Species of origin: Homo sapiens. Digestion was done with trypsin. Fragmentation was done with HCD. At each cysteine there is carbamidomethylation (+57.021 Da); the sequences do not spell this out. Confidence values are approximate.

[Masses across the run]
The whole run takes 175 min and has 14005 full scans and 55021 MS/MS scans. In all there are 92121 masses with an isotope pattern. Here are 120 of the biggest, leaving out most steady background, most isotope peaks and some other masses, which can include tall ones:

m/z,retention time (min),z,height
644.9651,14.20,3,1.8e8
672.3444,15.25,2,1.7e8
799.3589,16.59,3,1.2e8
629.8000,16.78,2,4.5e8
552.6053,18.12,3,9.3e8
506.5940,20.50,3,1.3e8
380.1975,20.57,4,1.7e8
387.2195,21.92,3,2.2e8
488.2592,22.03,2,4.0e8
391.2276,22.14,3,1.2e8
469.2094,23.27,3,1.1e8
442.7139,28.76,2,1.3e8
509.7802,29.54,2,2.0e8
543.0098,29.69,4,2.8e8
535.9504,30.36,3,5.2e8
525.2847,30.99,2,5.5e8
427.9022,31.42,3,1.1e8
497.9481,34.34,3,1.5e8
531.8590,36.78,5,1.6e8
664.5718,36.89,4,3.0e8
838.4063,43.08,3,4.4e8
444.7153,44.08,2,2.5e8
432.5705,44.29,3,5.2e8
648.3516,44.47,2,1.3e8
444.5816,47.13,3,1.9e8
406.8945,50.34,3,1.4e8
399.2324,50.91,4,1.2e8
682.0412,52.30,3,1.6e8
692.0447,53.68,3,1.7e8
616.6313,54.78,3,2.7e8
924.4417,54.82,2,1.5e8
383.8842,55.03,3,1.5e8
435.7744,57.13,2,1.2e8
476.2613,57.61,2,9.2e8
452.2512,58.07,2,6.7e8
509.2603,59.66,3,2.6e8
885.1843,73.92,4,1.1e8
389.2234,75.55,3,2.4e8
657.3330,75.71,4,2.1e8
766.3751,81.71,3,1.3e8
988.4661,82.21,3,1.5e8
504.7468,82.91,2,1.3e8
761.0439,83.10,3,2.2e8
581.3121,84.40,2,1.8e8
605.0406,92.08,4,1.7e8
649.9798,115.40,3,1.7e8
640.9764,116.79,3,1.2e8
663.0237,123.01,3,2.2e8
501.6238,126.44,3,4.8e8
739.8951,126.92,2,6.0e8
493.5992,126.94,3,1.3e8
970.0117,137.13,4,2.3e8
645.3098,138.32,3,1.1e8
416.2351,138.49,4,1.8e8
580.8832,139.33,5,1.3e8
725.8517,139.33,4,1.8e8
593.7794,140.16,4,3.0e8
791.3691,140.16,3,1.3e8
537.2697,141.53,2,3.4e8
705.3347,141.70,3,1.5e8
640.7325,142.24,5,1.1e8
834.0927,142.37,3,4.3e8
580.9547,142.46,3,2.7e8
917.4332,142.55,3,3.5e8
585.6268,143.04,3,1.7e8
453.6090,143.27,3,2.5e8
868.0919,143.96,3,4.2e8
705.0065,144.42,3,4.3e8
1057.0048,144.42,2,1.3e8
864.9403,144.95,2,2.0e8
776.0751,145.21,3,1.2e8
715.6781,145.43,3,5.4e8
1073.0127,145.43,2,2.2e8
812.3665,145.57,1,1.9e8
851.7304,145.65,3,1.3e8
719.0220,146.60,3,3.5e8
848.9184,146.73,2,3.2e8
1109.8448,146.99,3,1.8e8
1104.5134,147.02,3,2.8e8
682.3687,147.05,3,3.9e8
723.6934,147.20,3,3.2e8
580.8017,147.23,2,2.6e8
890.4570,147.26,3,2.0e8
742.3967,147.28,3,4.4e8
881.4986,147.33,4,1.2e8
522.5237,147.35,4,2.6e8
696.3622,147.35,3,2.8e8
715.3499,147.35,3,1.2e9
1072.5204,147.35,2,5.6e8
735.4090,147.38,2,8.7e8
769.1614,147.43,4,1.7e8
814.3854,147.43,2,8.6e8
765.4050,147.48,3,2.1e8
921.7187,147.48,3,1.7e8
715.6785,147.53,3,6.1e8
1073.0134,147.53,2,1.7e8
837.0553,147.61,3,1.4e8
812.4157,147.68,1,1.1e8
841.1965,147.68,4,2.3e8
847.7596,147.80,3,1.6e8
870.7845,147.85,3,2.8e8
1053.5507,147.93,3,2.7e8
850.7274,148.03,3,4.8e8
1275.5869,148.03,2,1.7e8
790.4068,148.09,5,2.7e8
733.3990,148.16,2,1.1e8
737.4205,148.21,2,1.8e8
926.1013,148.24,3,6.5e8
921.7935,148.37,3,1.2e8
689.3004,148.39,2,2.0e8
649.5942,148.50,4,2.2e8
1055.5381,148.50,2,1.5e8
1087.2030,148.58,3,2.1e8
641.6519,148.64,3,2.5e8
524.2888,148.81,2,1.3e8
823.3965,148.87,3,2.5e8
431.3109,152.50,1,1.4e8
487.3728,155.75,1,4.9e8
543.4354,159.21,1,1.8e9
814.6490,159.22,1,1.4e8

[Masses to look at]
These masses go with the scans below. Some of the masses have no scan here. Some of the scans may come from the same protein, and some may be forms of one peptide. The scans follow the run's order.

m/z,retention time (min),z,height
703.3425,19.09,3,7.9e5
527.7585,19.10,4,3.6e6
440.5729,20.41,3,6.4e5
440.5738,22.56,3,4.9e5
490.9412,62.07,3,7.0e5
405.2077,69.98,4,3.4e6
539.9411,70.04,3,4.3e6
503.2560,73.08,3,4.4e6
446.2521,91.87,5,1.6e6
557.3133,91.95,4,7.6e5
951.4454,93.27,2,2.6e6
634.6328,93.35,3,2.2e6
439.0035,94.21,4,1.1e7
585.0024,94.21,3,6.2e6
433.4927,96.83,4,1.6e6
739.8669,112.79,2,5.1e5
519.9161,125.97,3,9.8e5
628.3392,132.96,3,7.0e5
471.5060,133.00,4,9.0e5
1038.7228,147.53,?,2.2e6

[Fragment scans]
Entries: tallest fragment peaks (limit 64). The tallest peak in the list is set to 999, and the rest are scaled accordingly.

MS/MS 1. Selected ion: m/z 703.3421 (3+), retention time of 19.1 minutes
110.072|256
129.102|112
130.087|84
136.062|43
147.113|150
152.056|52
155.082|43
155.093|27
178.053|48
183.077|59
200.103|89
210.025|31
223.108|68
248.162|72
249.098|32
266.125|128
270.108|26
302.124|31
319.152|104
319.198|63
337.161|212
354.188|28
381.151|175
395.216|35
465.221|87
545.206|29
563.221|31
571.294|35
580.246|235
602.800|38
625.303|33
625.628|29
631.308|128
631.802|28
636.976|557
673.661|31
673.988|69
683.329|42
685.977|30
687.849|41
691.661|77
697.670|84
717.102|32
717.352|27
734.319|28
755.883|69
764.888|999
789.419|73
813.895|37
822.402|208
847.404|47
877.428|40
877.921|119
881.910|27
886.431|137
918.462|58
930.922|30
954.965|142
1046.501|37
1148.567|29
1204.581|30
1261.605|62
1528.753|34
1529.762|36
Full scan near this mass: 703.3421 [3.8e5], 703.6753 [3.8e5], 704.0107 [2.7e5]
Ion assignments: 110.072 -> H immonium | 129.102 -> y1-H2O | 130.087 -> y1-NH3 | 147.113 -> y1 | 155.082 -> int PG | 183.077 -> b2-NH3 | 200.103 -> b2 | 248.162 -> y2 | 266.125 -> int QH | 270.108 -> int DPG | 319.152 -> b3-H2O | 319.198 -> y3 | 337.161 -> b3 | 381.151 -> int HQD | 395.216 -> y8++ | 465.221 -> b4 | 563.221 -> b5-NH3 | 580.246 -> b5 | 602.800 -> y12++ | 631.308 -> y13++ | 636.976 -> y19+++ | 687.849 -> y14++ | 697.670 -> precursor-NH3+++ | 734.319 -> b7 | 755.883 -> y16-H2O++ | 764.888 -> y16++ | 789.419 -> y8 | 813.895 -> y17-NH3++ | 822.402 -> y17++ | 847.404 -> b8 | 877.428 -> y18-H2O++ | 877.921 -> y18-NH3++ | 886.431 -> y18++ | 918.462 -> y9 | 930.922 -> b19++ | 954.965 -> y19++ | 1204.581 -> y12 | 1261.605 -> y13
Matches: {"AQHQDPGLGGTQEGARGEATK": "confident"}

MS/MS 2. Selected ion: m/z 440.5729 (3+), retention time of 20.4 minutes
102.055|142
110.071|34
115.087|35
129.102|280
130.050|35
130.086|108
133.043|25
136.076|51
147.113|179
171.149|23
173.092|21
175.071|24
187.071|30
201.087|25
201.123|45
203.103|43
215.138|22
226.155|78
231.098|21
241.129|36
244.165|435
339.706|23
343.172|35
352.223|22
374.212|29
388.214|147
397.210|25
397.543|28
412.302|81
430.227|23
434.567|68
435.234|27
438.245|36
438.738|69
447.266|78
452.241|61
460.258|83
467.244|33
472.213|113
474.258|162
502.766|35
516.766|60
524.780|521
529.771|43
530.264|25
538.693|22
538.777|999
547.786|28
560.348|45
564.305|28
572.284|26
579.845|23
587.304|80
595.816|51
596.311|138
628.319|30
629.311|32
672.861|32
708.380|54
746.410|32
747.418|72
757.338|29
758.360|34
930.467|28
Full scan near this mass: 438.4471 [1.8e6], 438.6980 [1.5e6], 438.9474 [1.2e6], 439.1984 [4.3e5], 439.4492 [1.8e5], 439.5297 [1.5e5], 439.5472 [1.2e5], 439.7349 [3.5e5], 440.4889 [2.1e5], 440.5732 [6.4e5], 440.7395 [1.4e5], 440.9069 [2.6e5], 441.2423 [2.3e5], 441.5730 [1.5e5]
Ion assignments: 102.055 -> E immonium | 129.102 -> y1-H2O | 130.086 -> y1-NH3 | 147.113 -> y1 | 173.092 -> int TA | 201.087 -> int AE | 226.155 -> y2-H2O | 241.129 -> b2-NH3 | 244.165 -> y2 | 388.214 -> b6++ | 430.227 -> b7-NH3++ | 434.567 -> precursor-H2O+++ | 438.738 -> b7++ | 474.258 -> b8++ | 529.771 -> b9-H2O++ | 530.264 -> b9-NH3++ | 538.777 -> b9++ | 587.304 -> b10++
Matches: {"TRVFRDTAEPK": "confident"}

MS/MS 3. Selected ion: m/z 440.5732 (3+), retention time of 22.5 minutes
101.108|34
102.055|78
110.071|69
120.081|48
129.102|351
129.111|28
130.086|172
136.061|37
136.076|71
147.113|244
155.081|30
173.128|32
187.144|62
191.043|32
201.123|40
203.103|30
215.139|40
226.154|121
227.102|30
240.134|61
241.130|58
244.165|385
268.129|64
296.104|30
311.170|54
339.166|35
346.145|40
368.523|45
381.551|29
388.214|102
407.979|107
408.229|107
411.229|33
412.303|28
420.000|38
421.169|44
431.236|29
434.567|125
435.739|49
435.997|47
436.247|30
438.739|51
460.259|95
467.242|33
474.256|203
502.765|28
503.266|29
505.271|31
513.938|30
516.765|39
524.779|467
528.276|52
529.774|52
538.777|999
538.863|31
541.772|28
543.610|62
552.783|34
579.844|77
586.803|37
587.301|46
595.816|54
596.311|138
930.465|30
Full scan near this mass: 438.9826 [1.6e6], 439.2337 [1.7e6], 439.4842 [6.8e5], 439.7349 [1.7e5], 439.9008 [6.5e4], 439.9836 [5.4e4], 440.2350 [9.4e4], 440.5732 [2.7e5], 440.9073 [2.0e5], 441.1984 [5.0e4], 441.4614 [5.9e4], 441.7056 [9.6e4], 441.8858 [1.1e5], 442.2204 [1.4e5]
The same precursor as scan 2, but 2 min later. Recurring here: that scan's b6++, b7++, b8++, b9++, b10++, y1 and y2.
Ion assignments: 101.108 -> K immonium | 102.055 -> E immonium | 120.081 -> F immonium | 129.102 -> y1-H2O | 130.086 -> y1-NH3 | 147.113 -> y1 | 226.154 -> y2-H2O | 227.102 -> int EP | 241.130 -> b2-NH3 | 244.165 -> y2 | 388.214 -> b6++ | 434.567 -> precursor-H2O+++ | 438.739 -> b7++ | 474.256 -> b8++ | 529.774 -> b9-H2O++ | 538.777 -> b9++ | 587.301 -> b10++
Matches: {"TRVFRDTAEPK": "confident"}

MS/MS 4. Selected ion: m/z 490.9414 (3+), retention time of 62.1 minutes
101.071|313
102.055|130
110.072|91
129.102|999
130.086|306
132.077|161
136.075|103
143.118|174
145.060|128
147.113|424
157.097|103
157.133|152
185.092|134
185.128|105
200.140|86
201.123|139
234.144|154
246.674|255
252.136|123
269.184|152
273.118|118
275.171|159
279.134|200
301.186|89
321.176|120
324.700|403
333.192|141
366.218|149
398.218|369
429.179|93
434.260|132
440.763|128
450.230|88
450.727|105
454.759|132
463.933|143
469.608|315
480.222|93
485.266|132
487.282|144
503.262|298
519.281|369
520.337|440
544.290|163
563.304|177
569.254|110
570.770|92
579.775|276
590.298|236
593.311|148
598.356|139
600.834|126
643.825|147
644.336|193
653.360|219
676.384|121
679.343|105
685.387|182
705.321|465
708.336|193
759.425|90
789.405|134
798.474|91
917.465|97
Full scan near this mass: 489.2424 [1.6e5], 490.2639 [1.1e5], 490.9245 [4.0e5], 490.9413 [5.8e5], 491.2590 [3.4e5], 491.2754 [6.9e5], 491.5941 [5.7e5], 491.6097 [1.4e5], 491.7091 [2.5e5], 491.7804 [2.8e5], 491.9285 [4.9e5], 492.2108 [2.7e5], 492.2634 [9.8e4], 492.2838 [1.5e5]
Ion assignments: 101.071 -> Q immonium | 102.055 -> E immonium | 110.072 -> H immonium | 129.102 -> y1-H2O | 130.086 -> y1-NH3 | 147.113 -> y1 | 234.144 -> y2 | 321.176 -> y3 | 324.700 -> b5++ | 398.218 -> b6++ | 434.260 -> y4 | 454.759 -> b7++ | 469.608 -> precursor-CH4SO+++ | 485.266 -> precursor-NH3+++ | 519.281 -> b8++ | 520.337 -> b4 | 563.304 -> y5 | 676.384 -> y6 | 759.425 -> y7-CH4SO
Matches: {"LRLHQM[+15.9949]IELSSK": "confident"}
Likely interfering peptide: LAKPGEGLDSPMGAK/3 at m/z 490.93, with 185.128 -> b2 | 275.171 -> y3 | 503.262 -> y5 | 590.298 -> y6 | 653.360 -> b7 | 705.321 -> y7

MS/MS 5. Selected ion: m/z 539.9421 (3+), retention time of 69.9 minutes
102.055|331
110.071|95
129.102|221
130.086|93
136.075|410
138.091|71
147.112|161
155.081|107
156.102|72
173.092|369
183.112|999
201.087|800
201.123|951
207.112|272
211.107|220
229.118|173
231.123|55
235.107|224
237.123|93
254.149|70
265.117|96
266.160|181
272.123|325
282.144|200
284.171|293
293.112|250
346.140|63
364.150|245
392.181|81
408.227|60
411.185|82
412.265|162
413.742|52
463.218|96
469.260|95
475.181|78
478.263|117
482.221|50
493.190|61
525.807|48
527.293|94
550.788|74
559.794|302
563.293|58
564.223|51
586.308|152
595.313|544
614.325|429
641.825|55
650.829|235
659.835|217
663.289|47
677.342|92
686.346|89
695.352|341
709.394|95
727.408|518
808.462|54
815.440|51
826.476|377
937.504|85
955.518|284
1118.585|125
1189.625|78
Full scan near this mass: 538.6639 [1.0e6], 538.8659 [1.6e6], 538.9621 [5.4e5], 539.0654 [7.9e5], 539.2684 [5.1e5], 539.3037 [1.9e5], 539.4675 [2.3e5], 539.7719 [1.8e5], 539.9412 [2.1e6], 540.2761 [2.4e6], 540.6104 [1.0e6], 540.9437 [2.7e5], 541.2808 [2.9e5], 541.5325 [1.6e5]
Ion assignments: 102.055 -> a1 | 110.071 -> H immonium | 129.102 -> y1-H2O | 130.086 -> y1-NH3 | 136.075 -> Y immonium | 147.112 -> y1 | 173.092 -> int AE-CO | 201.087 -> int AE | 201.123 -> a2 | 207.112 -> int AY-CO | 211.107 -> b2-H2O | 229.118 -> b2 | 235.107 -> int AY | 265.117 -> int YE-CO | 266.160 -> y2-H2O | 272.123 -> int AEA | 282.144 -> b3-H2O | 284.171 -> y2 | 293.112 -> int YE | 346.140 -> int EAY-H2O | 364.150 -> int EAY | 392.181 -> int YEV | 411.185 -> b4-H2O | 412.265 -> y3 | 413.742 -> y7++ | 463.218 -> int AYEV | 469.260 -> y8-H2O++ | 478.263 -> y8++ | 482.221 -> b5-H2O | 493.190 -> int EAYE | 527.293 -> y4 | 550.788 -> y9-H2O++ | 559.794 -> y9++ | 586.308 -> y10-H2O++ | 595.313 -> y10++ | 614.325 -> y5 | 650.829 -> y11-H2O++ | 659.835 -> y11++ | 686.346 -> y12-H2O++ | 695.352 -> y12++ | 709.394 -> y6-H2O | 727.408 -> y6 | 808.462 -> y7-H2O | 826.476 -> y7 | 937.504 -> y8-H2O | 955.518 -> y8 | 1118.585 -> y9 | 1189.625 -> y10
Matches: {"EVAEAYEVLSDKHK": "confident"}

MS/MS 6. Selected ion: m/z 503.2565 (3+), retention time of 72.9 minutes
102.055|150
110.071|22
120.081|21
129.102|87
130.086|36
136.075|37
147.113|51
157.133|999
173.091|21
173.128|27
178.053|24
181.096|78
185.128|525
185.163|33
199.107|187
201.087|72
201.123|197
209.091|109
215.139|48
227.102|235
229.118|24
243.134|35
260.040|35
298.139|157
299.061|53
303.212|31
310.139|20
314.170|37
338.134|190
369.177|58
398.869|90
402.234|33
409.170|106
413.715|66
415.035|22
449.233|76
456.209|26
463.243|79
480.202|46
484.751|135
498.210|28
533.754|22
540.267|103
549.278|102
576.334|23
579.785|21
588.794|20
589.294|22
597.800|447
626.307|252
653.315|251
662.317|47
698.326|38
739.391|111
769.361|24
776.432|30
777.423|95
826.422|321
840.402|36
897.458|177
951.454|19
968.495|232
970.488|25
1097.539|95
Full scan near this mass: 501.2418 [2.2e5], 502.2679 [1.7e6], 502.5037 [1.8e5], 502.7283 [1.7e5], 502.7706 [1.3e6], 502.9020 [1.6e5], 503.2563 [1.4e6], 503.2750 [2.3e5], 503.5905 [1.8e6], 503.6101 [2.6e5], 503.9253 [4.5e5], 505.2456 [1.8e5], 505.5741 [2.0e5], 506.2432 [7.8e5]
Ion assignments: 102.055 -> E immonium | 129.102 -> y1-H2O | 130.086 -> y1-NH3 | 136.075 -> Y immonium | 147.113 -> y1 | 157.133 -> a2 | 173.091 -> int EA-CO | 173.128 -> int SI-CO | 185.128 -> b2 | 199.107 -> int EP-CO | 201.087 -> int EA | 201.123 -> int SI | 209.091 -> int EP-H2O | 215.139 -> int LE-CO | 227.102 -> int EP | 243.134 -> int LE | 298.139 -> int PEA | 303.212 -> y2 | 314.170 -> b3 | 369.177 -> int PEAA | 398.869 -> y10+++ | 413.715 -> y6++ | 449.233 -> y7++ | 456.209 -> int PEAAS | 463.243 -> y3 | 480.202 -> int YCR | 484.751 -> y8++ | 540.267 -> b5 | 549.278 -> y9++ | 588.794 -> y10-H2O++ | 589.294 -> y10-H2O++ iso1 | 597.800 -> y10++ | 626.307 -> y4 | 653.315 -> y11-H2O++ | 662.317 -> y11++ | 739.391 -> y5 | 826.422 -> y6 | 897.458 -> y7 | 968.495 -> y8 | 1097.539 -> y9
Matches: {"ALEPEAASIYCRK": "confident"}

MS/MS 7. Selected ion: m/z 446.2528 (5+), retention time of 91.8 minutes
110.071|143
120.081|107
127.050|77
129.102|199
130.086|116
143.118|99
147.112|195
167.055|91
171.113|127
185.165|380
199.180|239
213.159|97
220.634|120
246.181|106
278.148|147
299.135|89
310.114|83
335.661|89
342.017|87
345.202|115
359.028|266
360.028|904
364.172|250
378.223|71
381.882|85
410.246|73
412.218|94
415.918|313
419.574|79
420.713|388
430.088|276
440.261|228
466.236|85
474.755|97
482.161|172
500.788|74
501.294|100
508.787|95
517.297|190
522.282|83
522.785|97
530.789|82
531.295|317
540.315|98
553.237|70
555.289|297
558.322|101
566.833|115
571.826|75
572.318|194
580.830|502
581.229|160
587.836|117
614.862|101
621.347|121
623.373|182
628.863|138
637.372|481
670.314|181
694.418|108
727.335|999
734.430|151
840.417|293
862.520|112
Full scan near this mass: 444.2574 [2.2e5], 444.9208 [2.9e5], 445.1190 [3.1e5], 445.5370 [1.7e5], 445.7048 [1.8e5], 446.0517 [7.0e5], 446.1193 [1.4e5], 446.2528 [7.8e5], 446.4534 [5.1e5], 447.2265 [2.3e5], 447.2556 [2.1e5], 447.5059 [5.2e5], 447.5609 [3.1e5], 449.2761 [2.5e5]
Ion assignments: 110.071 -> H immonium | 129.102 -> y1-H2O | 130.086 -> y1-NH3 | 143.118 -> int LG-CO | 147.112 -> y1 | 171.113 -> int LG | 185.165 -> a2 | 213.159 -> b2 | 220.634 -> y4++ | 246.181 -> y2 | 278.148 -> y5++ | 299.135 -> int PSN | 310.114 -> int DGH | 335.661 -> y6++ | 364.172 -> y7++ | 412.218 -> int PSNL | 420.713 -> y8++ | 440.261 -> y4 | 555.289 -> y5 | 571.826 -> b10-H2O++ | 572.318 -> b10-NH3++ | 580.830 -> b10++ | 621.347 -> b5 | 628.863 -> b11-NH3++ | 637.372 -> b11++ | 670.314 -> y6 | 727.335 -> y7 | 734.430 -> b6 | 840.417 -> y8 | 862.520 -> b7
Matches: {"IVHRDIKPSNLLLGDDGHVK via the M+1 peak": "confident"}

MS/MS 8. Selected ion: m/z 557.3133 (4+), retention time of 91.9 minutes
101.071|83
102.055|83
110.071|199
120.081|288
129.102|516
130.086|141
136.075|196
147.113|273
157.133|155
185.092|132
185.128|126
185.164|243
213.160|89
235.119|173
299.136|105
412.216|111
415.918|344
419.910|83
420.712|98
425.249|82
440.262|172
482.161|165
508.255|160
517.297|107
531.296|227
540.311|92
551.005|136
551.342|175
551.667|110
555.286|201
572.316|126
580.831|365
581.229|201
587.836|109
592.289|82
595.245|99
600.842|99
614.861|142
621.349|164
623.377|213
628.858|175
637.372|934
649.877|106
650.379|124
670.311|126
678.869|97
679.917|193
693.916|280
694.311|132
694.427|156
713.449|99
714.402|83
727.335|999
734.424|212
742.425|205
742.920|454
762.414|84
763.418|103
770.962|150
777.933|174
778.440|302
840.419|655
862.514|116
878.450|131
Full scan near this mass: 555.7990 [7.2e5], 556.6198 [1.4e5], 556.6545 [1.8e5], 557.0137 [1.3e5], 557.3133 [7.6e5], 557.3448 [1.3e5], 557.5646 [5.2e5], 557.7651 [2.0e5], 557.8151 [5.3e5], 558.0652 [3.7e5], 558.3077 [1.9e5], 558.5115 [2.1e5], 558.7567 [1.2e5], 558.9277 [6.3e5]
Ion assignments: 110.071 -> H immonium | 129.102 -> y1-H2O | 130.086 -> y1-NH3 | 147.113 -> y1 | 185.092 -> int PS | 185.164 -> a2 | 213.160 -> b2 | 299.136 -> int PSN | 412.216 -> int PSNL | 420.712 -> y8++ | 425.249 -> b11+++ | 440.262 -> y4 | 555.286 -> y5 | 572.316 -> b10-NH3++ | 580.831 -> b10++ | 621.349 -> b5 | 628.858 -> b11-NH3++ | 637.372 -> b11++ | 670.311 -> y6 | 693.916 -> b12++ | 727.335 -> y7 | 734.424 -> b6 | 840.419 -> y8 | 862.514 -> b7
Matches: {"IVHRDIKPSNLLLGDDGHVK": "confident"}

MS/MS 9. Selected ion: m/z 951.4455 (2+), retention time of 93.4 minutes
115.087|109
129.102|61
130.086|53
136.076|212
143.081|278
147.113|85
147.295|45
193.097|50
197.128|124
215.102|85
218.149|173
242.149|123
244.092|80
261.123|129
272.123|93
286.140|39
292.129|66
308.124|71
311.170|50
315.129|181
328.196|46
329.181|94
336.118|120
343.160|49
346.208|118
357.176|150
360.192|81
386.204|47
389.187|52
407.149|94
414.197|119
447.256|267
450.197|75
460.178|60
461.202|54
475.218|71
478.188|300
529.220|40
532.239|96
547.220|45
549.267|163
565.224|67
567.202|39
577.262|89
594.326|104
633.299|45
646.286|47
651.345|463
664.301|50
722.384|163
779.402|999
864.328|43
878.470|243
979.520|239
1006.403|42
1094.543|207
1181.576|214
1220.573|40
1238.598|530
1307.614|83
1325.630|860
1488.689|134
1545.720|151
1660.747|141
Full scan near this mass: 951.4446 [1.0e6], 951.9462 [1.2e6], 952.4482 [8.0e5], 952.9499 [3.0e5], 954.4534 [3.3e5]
Ion assignments: 115.087 -> a2 | 129.102 -> y1-H2O | 130.086 -> y1-NH3 | 136.076 -> Y immonium | 143.081 -> b2 | 147.113 -> y1 | 215.102 -> int VN[+0.9840] | 218.149 -> y2 | 242.149 -> b3 | 272.123 -> int VN[+0.9840]G | 286.140 -> int AVN[+0.9840] | 308.124 -> int GYS | 328.196 -> y3-H2O | 329.181 -> y3-NH3 | 336.118 -> int N[+0.9840]GY | 343.160 -> int AVN[+0.9840]G | 346.208 -> y3 | 357.176 -> b4 | 386.204 -> a5 | 414.197 -> b5 | 447.256 -> y4 | 549.267 -> a6 | 577.262 -> b6 | 594.326 -> y5 | 646.286 -> b7-H2O | 651.345 -> y6 | 722.384 -> y7 | 779.402 -> y8 | 878.470 -> y9 | 979.520 -> y10 | 1006.403 -> b11-H2O | 1094.543 -> y11 | 1181.576 -> y12 | 1238.598 -> y13 | 1307.614 -> y14-H2O | 1325.630 -> y14 | 1488.689 -> y15 | 1545.720 -> y16 | 1660.747 -> y17
Matches: {"AAVN[+0.9840]GYSGSDTVGAGFTQAK": "confident"}

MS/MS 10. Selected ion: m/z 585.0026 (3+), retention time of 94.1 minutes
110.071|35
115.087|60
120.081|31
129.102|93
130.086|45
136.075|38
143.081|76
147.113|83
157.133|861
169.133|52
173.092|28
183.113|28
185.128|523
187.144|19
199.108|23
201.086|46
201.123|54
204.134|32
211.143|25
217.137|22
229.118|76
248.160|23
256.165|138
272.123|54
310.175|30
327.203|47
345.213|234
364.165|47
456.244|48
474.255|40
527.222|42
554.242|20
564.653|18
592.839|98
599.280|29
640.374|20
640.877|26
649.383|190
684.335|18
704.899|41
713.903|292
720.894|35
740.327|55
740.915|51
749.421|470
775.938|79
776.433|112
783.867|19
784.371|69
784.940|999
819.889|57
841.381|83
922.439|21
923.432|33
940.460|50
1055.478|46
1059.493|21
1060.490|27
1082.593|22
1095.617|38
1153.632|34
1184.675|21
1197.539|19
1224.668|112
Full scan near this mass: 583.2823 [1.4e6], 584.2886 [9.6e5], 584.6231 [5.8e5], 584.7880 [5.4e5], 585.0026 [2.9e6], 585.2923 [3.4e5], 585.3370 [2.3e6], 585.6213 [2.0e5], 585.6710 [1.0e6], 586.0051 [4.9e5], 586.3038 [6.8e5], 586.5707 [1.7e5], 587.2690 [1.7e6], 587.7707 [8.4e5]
Ion assignments: 115.087 -> int AA-CO | 129.102 -> y1-H2O | 130.086 -> y1-NH3 | 143.081 -> int AA | 147.113 -> y1 | 157.133 -> a2 | 173.092 -> int AE-CO | 185.128 -> b2 | 199.108 -> int PT | 201.086 -> int AE | 229.118 -> y4-NH3++ | 248.160 -> y2 | 256.165 -> b3 | 272.123 -> int AAE | 327.203 -> b4 | 345.213 -> y3 | 456.244 -> b5 | 474.255 -> y4 | 592.839 -> y10++ | 640.374 -> b12++ | 640.877 -> b12++ iso1 | 649.383 -> y11++ | 704.899 -> b13++ | 713.903 -> y12++ | 740.915 -> y13-NH3++ | 749.421 -> y13++ | 775.938 -> y14-H2O++ | 776.433 -> y14-NH3++ | 784.940 -> y14++ | 1184.675 -> y10
Matches: {"ALAAELNQLRAKEPTK": "confident"}

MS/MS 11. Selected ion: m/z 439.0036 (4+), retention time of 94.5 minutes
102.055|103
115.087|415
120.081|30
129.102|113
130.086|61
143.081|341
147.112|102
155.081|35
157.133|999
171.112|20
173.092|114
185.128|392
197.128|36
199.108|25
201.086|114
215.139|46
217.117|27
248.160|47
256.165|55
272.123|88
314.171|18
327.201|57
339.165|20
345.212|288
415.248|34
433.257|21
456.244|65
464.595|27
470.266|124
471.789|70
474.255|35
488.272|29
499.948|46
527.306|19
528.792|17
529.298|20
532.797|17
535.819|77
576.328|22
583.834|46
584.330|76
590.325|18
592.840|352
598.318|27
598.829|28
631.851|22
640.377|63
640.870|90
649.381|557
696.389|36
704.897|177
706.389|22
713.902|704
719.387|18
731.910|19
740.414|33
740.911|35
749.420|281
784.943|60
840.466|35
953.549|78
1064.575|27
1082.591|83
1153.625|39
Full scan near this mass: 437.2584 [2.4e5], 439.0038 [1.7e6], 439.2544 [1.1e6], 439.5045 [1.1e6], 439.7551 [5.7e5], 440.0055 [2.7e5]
The same neutral mass as scan 10, in a different charge state and at about the same time. Recurring here: scan 10's y2, y3, y4, y10++, y11++, y12++, y13++ and y14++.
Ion assignments: 102.055 -> E immonium | 115.087 -> int AA-CO | 129.102 -> y1-H2O | 130.086 -> y1-NH3 | 143.081 -> int AA | 147.112 -> y1 | 157.133 -> a2 | 171.112 -> int PT-CO | 173.092 -> int AE-CO | 185.128 -> b2 | 199.108 -> int PT | 201.086 -> int AE | 248.160 -> y2 | 256.165 -> b3 | 272.123 -> int AAE | 314.171 -> int AEL | 327.201 -> b4 | 345.212 -> y3 | 415.248 -> y7++ | 433.257 -> y11+++ | 456.244 -> b5 | 470.266 -> b13+++ | 471.789 -> y8++ | 474.255 -> y4 | 499.948 -> y13+++ | 527.306 -> y9-NH3++ | 535.819 -> y9++ | 576.328 -> b11++ | 583.834 -> y10-H2O++ | 592.840 -> y10++ | 640.377 -> b12++ | 640.870 -> y11-NH3++ | 649.381 -> y11++ | 696.389 -> b13-NH3++ | 704.897 -> b13++ | 713.902 -> y12++ | 740.414 -> y13-H2O++ | 740.911 -> y13-NH3++ | 749.420 -> y13++ | 784.943 -> y14++
Matches: {"ALAAELNQLRAKEPTK": "confident"}

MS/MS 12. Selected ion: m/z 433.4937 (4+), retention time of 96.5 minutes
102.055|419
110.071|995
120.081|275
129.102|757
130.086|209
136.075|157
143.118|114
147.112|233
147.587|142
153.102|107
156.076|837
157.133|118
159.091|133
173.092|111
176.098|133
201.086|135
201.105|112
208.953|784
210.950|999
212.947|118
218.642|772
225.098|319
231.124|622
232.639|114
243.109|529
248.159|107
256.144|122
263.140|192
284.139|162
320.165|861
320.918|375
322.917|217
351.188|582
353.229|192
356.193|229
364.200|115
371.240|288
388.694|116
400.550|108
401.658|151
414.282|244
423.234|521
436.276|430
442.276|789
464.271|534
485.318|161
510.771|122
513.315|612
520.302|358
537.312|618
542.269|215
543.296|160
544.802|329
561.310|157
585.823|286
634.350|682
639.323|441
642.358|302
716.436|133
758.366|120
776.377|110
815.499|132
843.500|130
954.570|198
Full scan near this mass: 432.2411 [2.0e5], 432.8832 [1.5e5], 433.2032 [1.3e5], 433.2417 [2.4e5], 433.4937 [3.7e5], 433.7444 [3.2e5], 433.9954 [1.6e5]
Ion assignments: 110.071 -> H immonium | 129.102 -> y1-H2O | 130.086 -> y1-NH3 | 147.112 -> y1 | 147.587 -> b2++ | 176.098 -> b3++ | 232.639 -> b4++ | 248.159 -> y2 | 351.188 -> b3 | 423.234 -> y11+++ | 436.276 -> a4 | 464.271 -> b4 | 520.302 -> y9++ | 585.823 -> y10++ | 634.350 -> y11++ | 716.436 -> y6 | 815.499 -> y7
Matches: {"RHGIPMSHVARQITK": "confident"}

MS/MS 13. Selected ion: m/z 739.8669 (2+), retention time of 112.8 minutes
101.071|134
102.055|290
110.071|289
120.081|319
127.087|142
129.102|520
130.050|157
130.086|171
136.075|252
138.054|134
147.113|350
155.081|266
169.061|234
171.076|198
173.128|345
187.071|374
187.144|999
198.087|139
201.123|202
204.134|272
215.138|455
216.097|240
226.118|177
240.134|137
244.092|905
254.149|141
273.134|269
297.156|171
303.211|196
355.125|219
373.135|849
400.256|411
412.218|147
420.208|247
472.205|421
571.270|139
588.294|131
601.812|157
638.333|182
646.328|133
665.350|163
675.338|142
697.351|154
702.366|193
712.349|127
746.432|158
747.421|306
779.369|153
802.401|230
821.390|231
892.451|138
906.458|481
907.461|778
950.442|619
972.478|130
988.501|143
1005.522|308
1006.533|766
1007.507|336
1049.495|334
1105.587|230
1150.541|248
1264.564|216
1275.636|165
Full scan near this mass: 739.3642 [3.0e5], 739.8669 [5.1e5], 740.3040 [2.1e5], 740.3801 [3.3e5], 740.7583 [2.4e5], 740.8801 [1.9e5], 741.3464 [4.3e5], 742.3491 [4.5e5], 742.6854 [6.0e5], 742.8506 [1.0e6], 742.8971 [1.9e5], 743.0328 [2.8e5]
Ion assignments: 102.055 -> E immonium | 120.081 -> F immonium | 129.102 -> y1-H2O | 130.086 -> y1-NH3 | 147.113 -> y1 | 187.144 -> a2 | 204.134 -> y2 | 215.138 -> b2 | 254.149 -> int PVG | 400.256 -> y4 | 412.218 -> b4-H2O | 821.390 -> y7 | 950.442 -> y8 | 1049.495 -> y9 | 1150.541 -> y10
Matches: {"TLNTVECFNPVGK": "confident"}

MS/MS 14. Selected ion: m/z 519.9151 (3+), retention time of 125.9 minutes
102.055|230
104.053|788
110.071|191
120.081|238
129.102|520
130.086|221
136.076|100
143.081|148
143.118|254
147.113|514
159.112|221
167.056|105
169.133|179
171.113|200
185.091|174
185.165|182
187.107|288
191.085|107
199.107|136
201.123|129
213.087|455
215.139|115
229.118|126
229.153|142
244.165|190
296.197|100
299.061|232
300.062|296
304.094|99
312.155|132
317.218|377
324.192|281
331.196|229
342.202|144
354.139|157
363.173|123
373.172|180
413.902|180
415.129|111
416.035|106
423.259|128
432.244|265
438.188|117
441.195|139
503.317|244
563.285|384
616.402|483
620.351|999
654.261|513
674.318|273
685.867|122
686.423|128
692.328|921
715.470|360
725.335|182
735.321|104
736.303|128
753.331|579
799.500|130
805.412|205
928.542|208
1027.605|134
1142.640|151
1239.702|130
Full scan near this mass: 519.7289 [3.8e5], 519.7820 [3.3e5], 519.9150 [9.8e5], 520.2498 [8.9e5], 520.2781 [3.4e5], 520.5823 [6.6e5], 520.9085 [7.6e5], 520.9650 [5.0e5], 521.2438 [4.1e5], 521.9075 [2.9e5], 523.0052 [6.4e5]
Ion assignments: 102.055 -> E immonium | 104.053 -> M immonium | 110.071 -> H immonium | 129.102 -> y1-H2O | 130.086 -> y1-NH3 | 147.113 -> y1 | 159.112 -> y3++ | 304.094 -> int MN[+0.9840]G | 317.218 -> y3 | 324.192 -> int VIE-H2O | 342.202 -> int VIE | 354.139 -> int HTD | 432.244 -> y4 | 438.188 -> b3 | 563.285 -> y5 | 654.261 -> b5 | 674.318 -> y6-H2O | 692.328 -> y6 | 725.335 -> a6 | 735.321 -> b6-H2O | 736.303 -> b6-NH3 | 753.331 -> b6 | 805.412 -> y7
Matches: {"NWHTDVIEMN[+0.9840]GIK": "confident"}

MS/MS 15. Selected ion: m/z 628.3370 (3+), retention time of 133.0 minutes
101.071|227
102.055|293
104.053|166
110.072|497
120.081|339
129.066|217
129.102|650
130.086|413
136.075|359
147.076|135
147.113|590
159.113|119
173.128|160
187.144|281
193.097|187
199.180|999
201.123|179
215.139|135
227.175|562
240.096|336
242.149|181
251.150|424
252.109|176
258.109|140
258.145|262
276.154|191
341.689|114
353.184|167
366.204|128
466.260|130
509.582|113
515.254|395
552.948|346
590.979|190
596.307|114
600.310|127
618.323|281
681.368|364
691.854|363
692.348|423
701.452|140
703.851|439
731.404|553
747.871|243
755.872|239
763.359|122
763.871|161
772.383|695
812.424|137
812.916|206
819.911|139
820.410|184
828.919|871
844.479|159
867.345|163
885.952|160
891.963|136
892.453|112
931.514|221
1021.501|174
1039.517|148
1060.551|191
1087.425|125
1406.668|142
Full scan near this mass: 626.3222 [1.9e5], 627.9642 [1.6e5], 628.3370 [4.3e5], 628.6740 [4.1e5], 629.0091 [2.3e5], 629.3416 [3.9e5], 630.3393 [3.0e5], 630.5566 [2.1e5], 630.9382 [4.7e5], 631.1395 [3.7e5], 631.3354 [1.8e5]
Ion assignments: 102.055 -> E immonium | 104.053 -> M immonium | 110.072 -> H immonium | 129.102 -> y1-H2O | 130.086 -> y1-NH3 | 147.113 -> y1 | 173.128 -> int SL-CO | 199.180 -> a2 | 201.123 -> int SL | 227.175 -> b2 | 251.150 -> int LH | 252.109 -> int HN | 258.145 -> y2-H2O | 276.154 -> y2 | 366.204 -> y6++ | 466.260 -> y8++ | 515.254 -> y13+++ | 552.948 -> y14+++ | 596.307 -> y10++ | 600.310 -> y5-H2O | 618.323 -> y5 | 703.851 -> y12++ | 731.404 -> y6 | 763.871 -> y13-NH3++ | 772.383 -> y13++ | 819.911 -> y14-H2O++ | 820.410 -> y14-NH3++ | 828.919 -> y14++ | 844.479 -> y7 | 931.514 -> y8 | 1021.501 -> b9-H2O | 1039.517 -> b9 | 1060.551 -> y9 | 1406.668 -> y12
Matches: {"IILHNTMESLLERGEK": "confident"}

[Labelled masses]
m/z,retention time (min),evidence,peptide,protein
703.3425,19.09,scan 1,AQHQDPGLGGTQEGARGEATK,DNAJB2
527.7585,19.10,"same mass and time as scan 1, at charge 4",AQHQDPGLGGTQEGARGEATK,DNAJB2
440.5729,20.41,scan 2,TRVFRDTAEPK,ABR
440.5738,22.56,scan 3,TRVFRDTAEPK,ABR
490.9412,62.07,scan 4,LRLHQM[+15.9949]IELSSK,HSPA12A
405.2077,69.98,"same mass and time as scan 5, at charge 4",EVAEAYEVLSDKHK,DNAJB2
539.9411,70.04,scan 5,EVAEAYEVLSDKHK,DNAJB2
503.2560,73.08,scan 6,ALEPEAASIYCRK,HSPA12A
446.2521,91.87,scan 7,IVHRDIKPSNLLLGDDGHVK via the M+1 peak,CAMKK1
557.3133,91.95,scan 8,IVHRDIKPSNLLLGDDGHVK,CAMKK1
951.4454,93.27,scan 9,AAVN[+0.9840]GYSGSDTVGAGFTQAK,HSPA12A
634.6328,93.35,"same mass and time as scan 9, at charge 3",AAVN[+0.9840]GYSGSDTVGAGFTQAK,HSPA12A
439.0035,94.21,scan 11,ALAAELNQLRAKEPTK,GFAP
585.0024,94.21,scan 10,ALAAELNQLRAKEPTK,GFAP
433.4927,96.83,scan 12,RHGIPMSHVARQITK,ACP1
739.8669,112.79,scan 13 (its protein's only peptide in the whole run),TLNTVECFNPVGK,KLHL4 (rests on one peptide)
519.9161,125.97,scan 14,NWHTDVIEMN[+0.9840]GIK,ABR
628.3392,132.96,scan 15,IILHNTMESLLERGEK,YKT6
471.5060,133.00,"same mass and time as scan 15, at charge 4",IILHNTMESLLERGEK,YKT6
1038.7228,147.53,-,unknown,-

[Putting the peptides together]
- Scans 1 and 5: 2 peptides of DnaJ homolog subfamily B member 2 (DNAJB2, P25686). These scans cover residues 48-61 and 289-309 of its 324 residues.
- Scans 2, 3 and 14: 2 peptides of Active breakpoint cluster region-related protein (ABR, Q12979). These scans cover residues 540-550 and 607-619 of its 859 residues.
- Scans 4, 6 and 9: 3 peptides of Heat shock 70 kDa protein 12A (HSPA12A, O43301). These scans cover residues 236-280 of its 675 residues.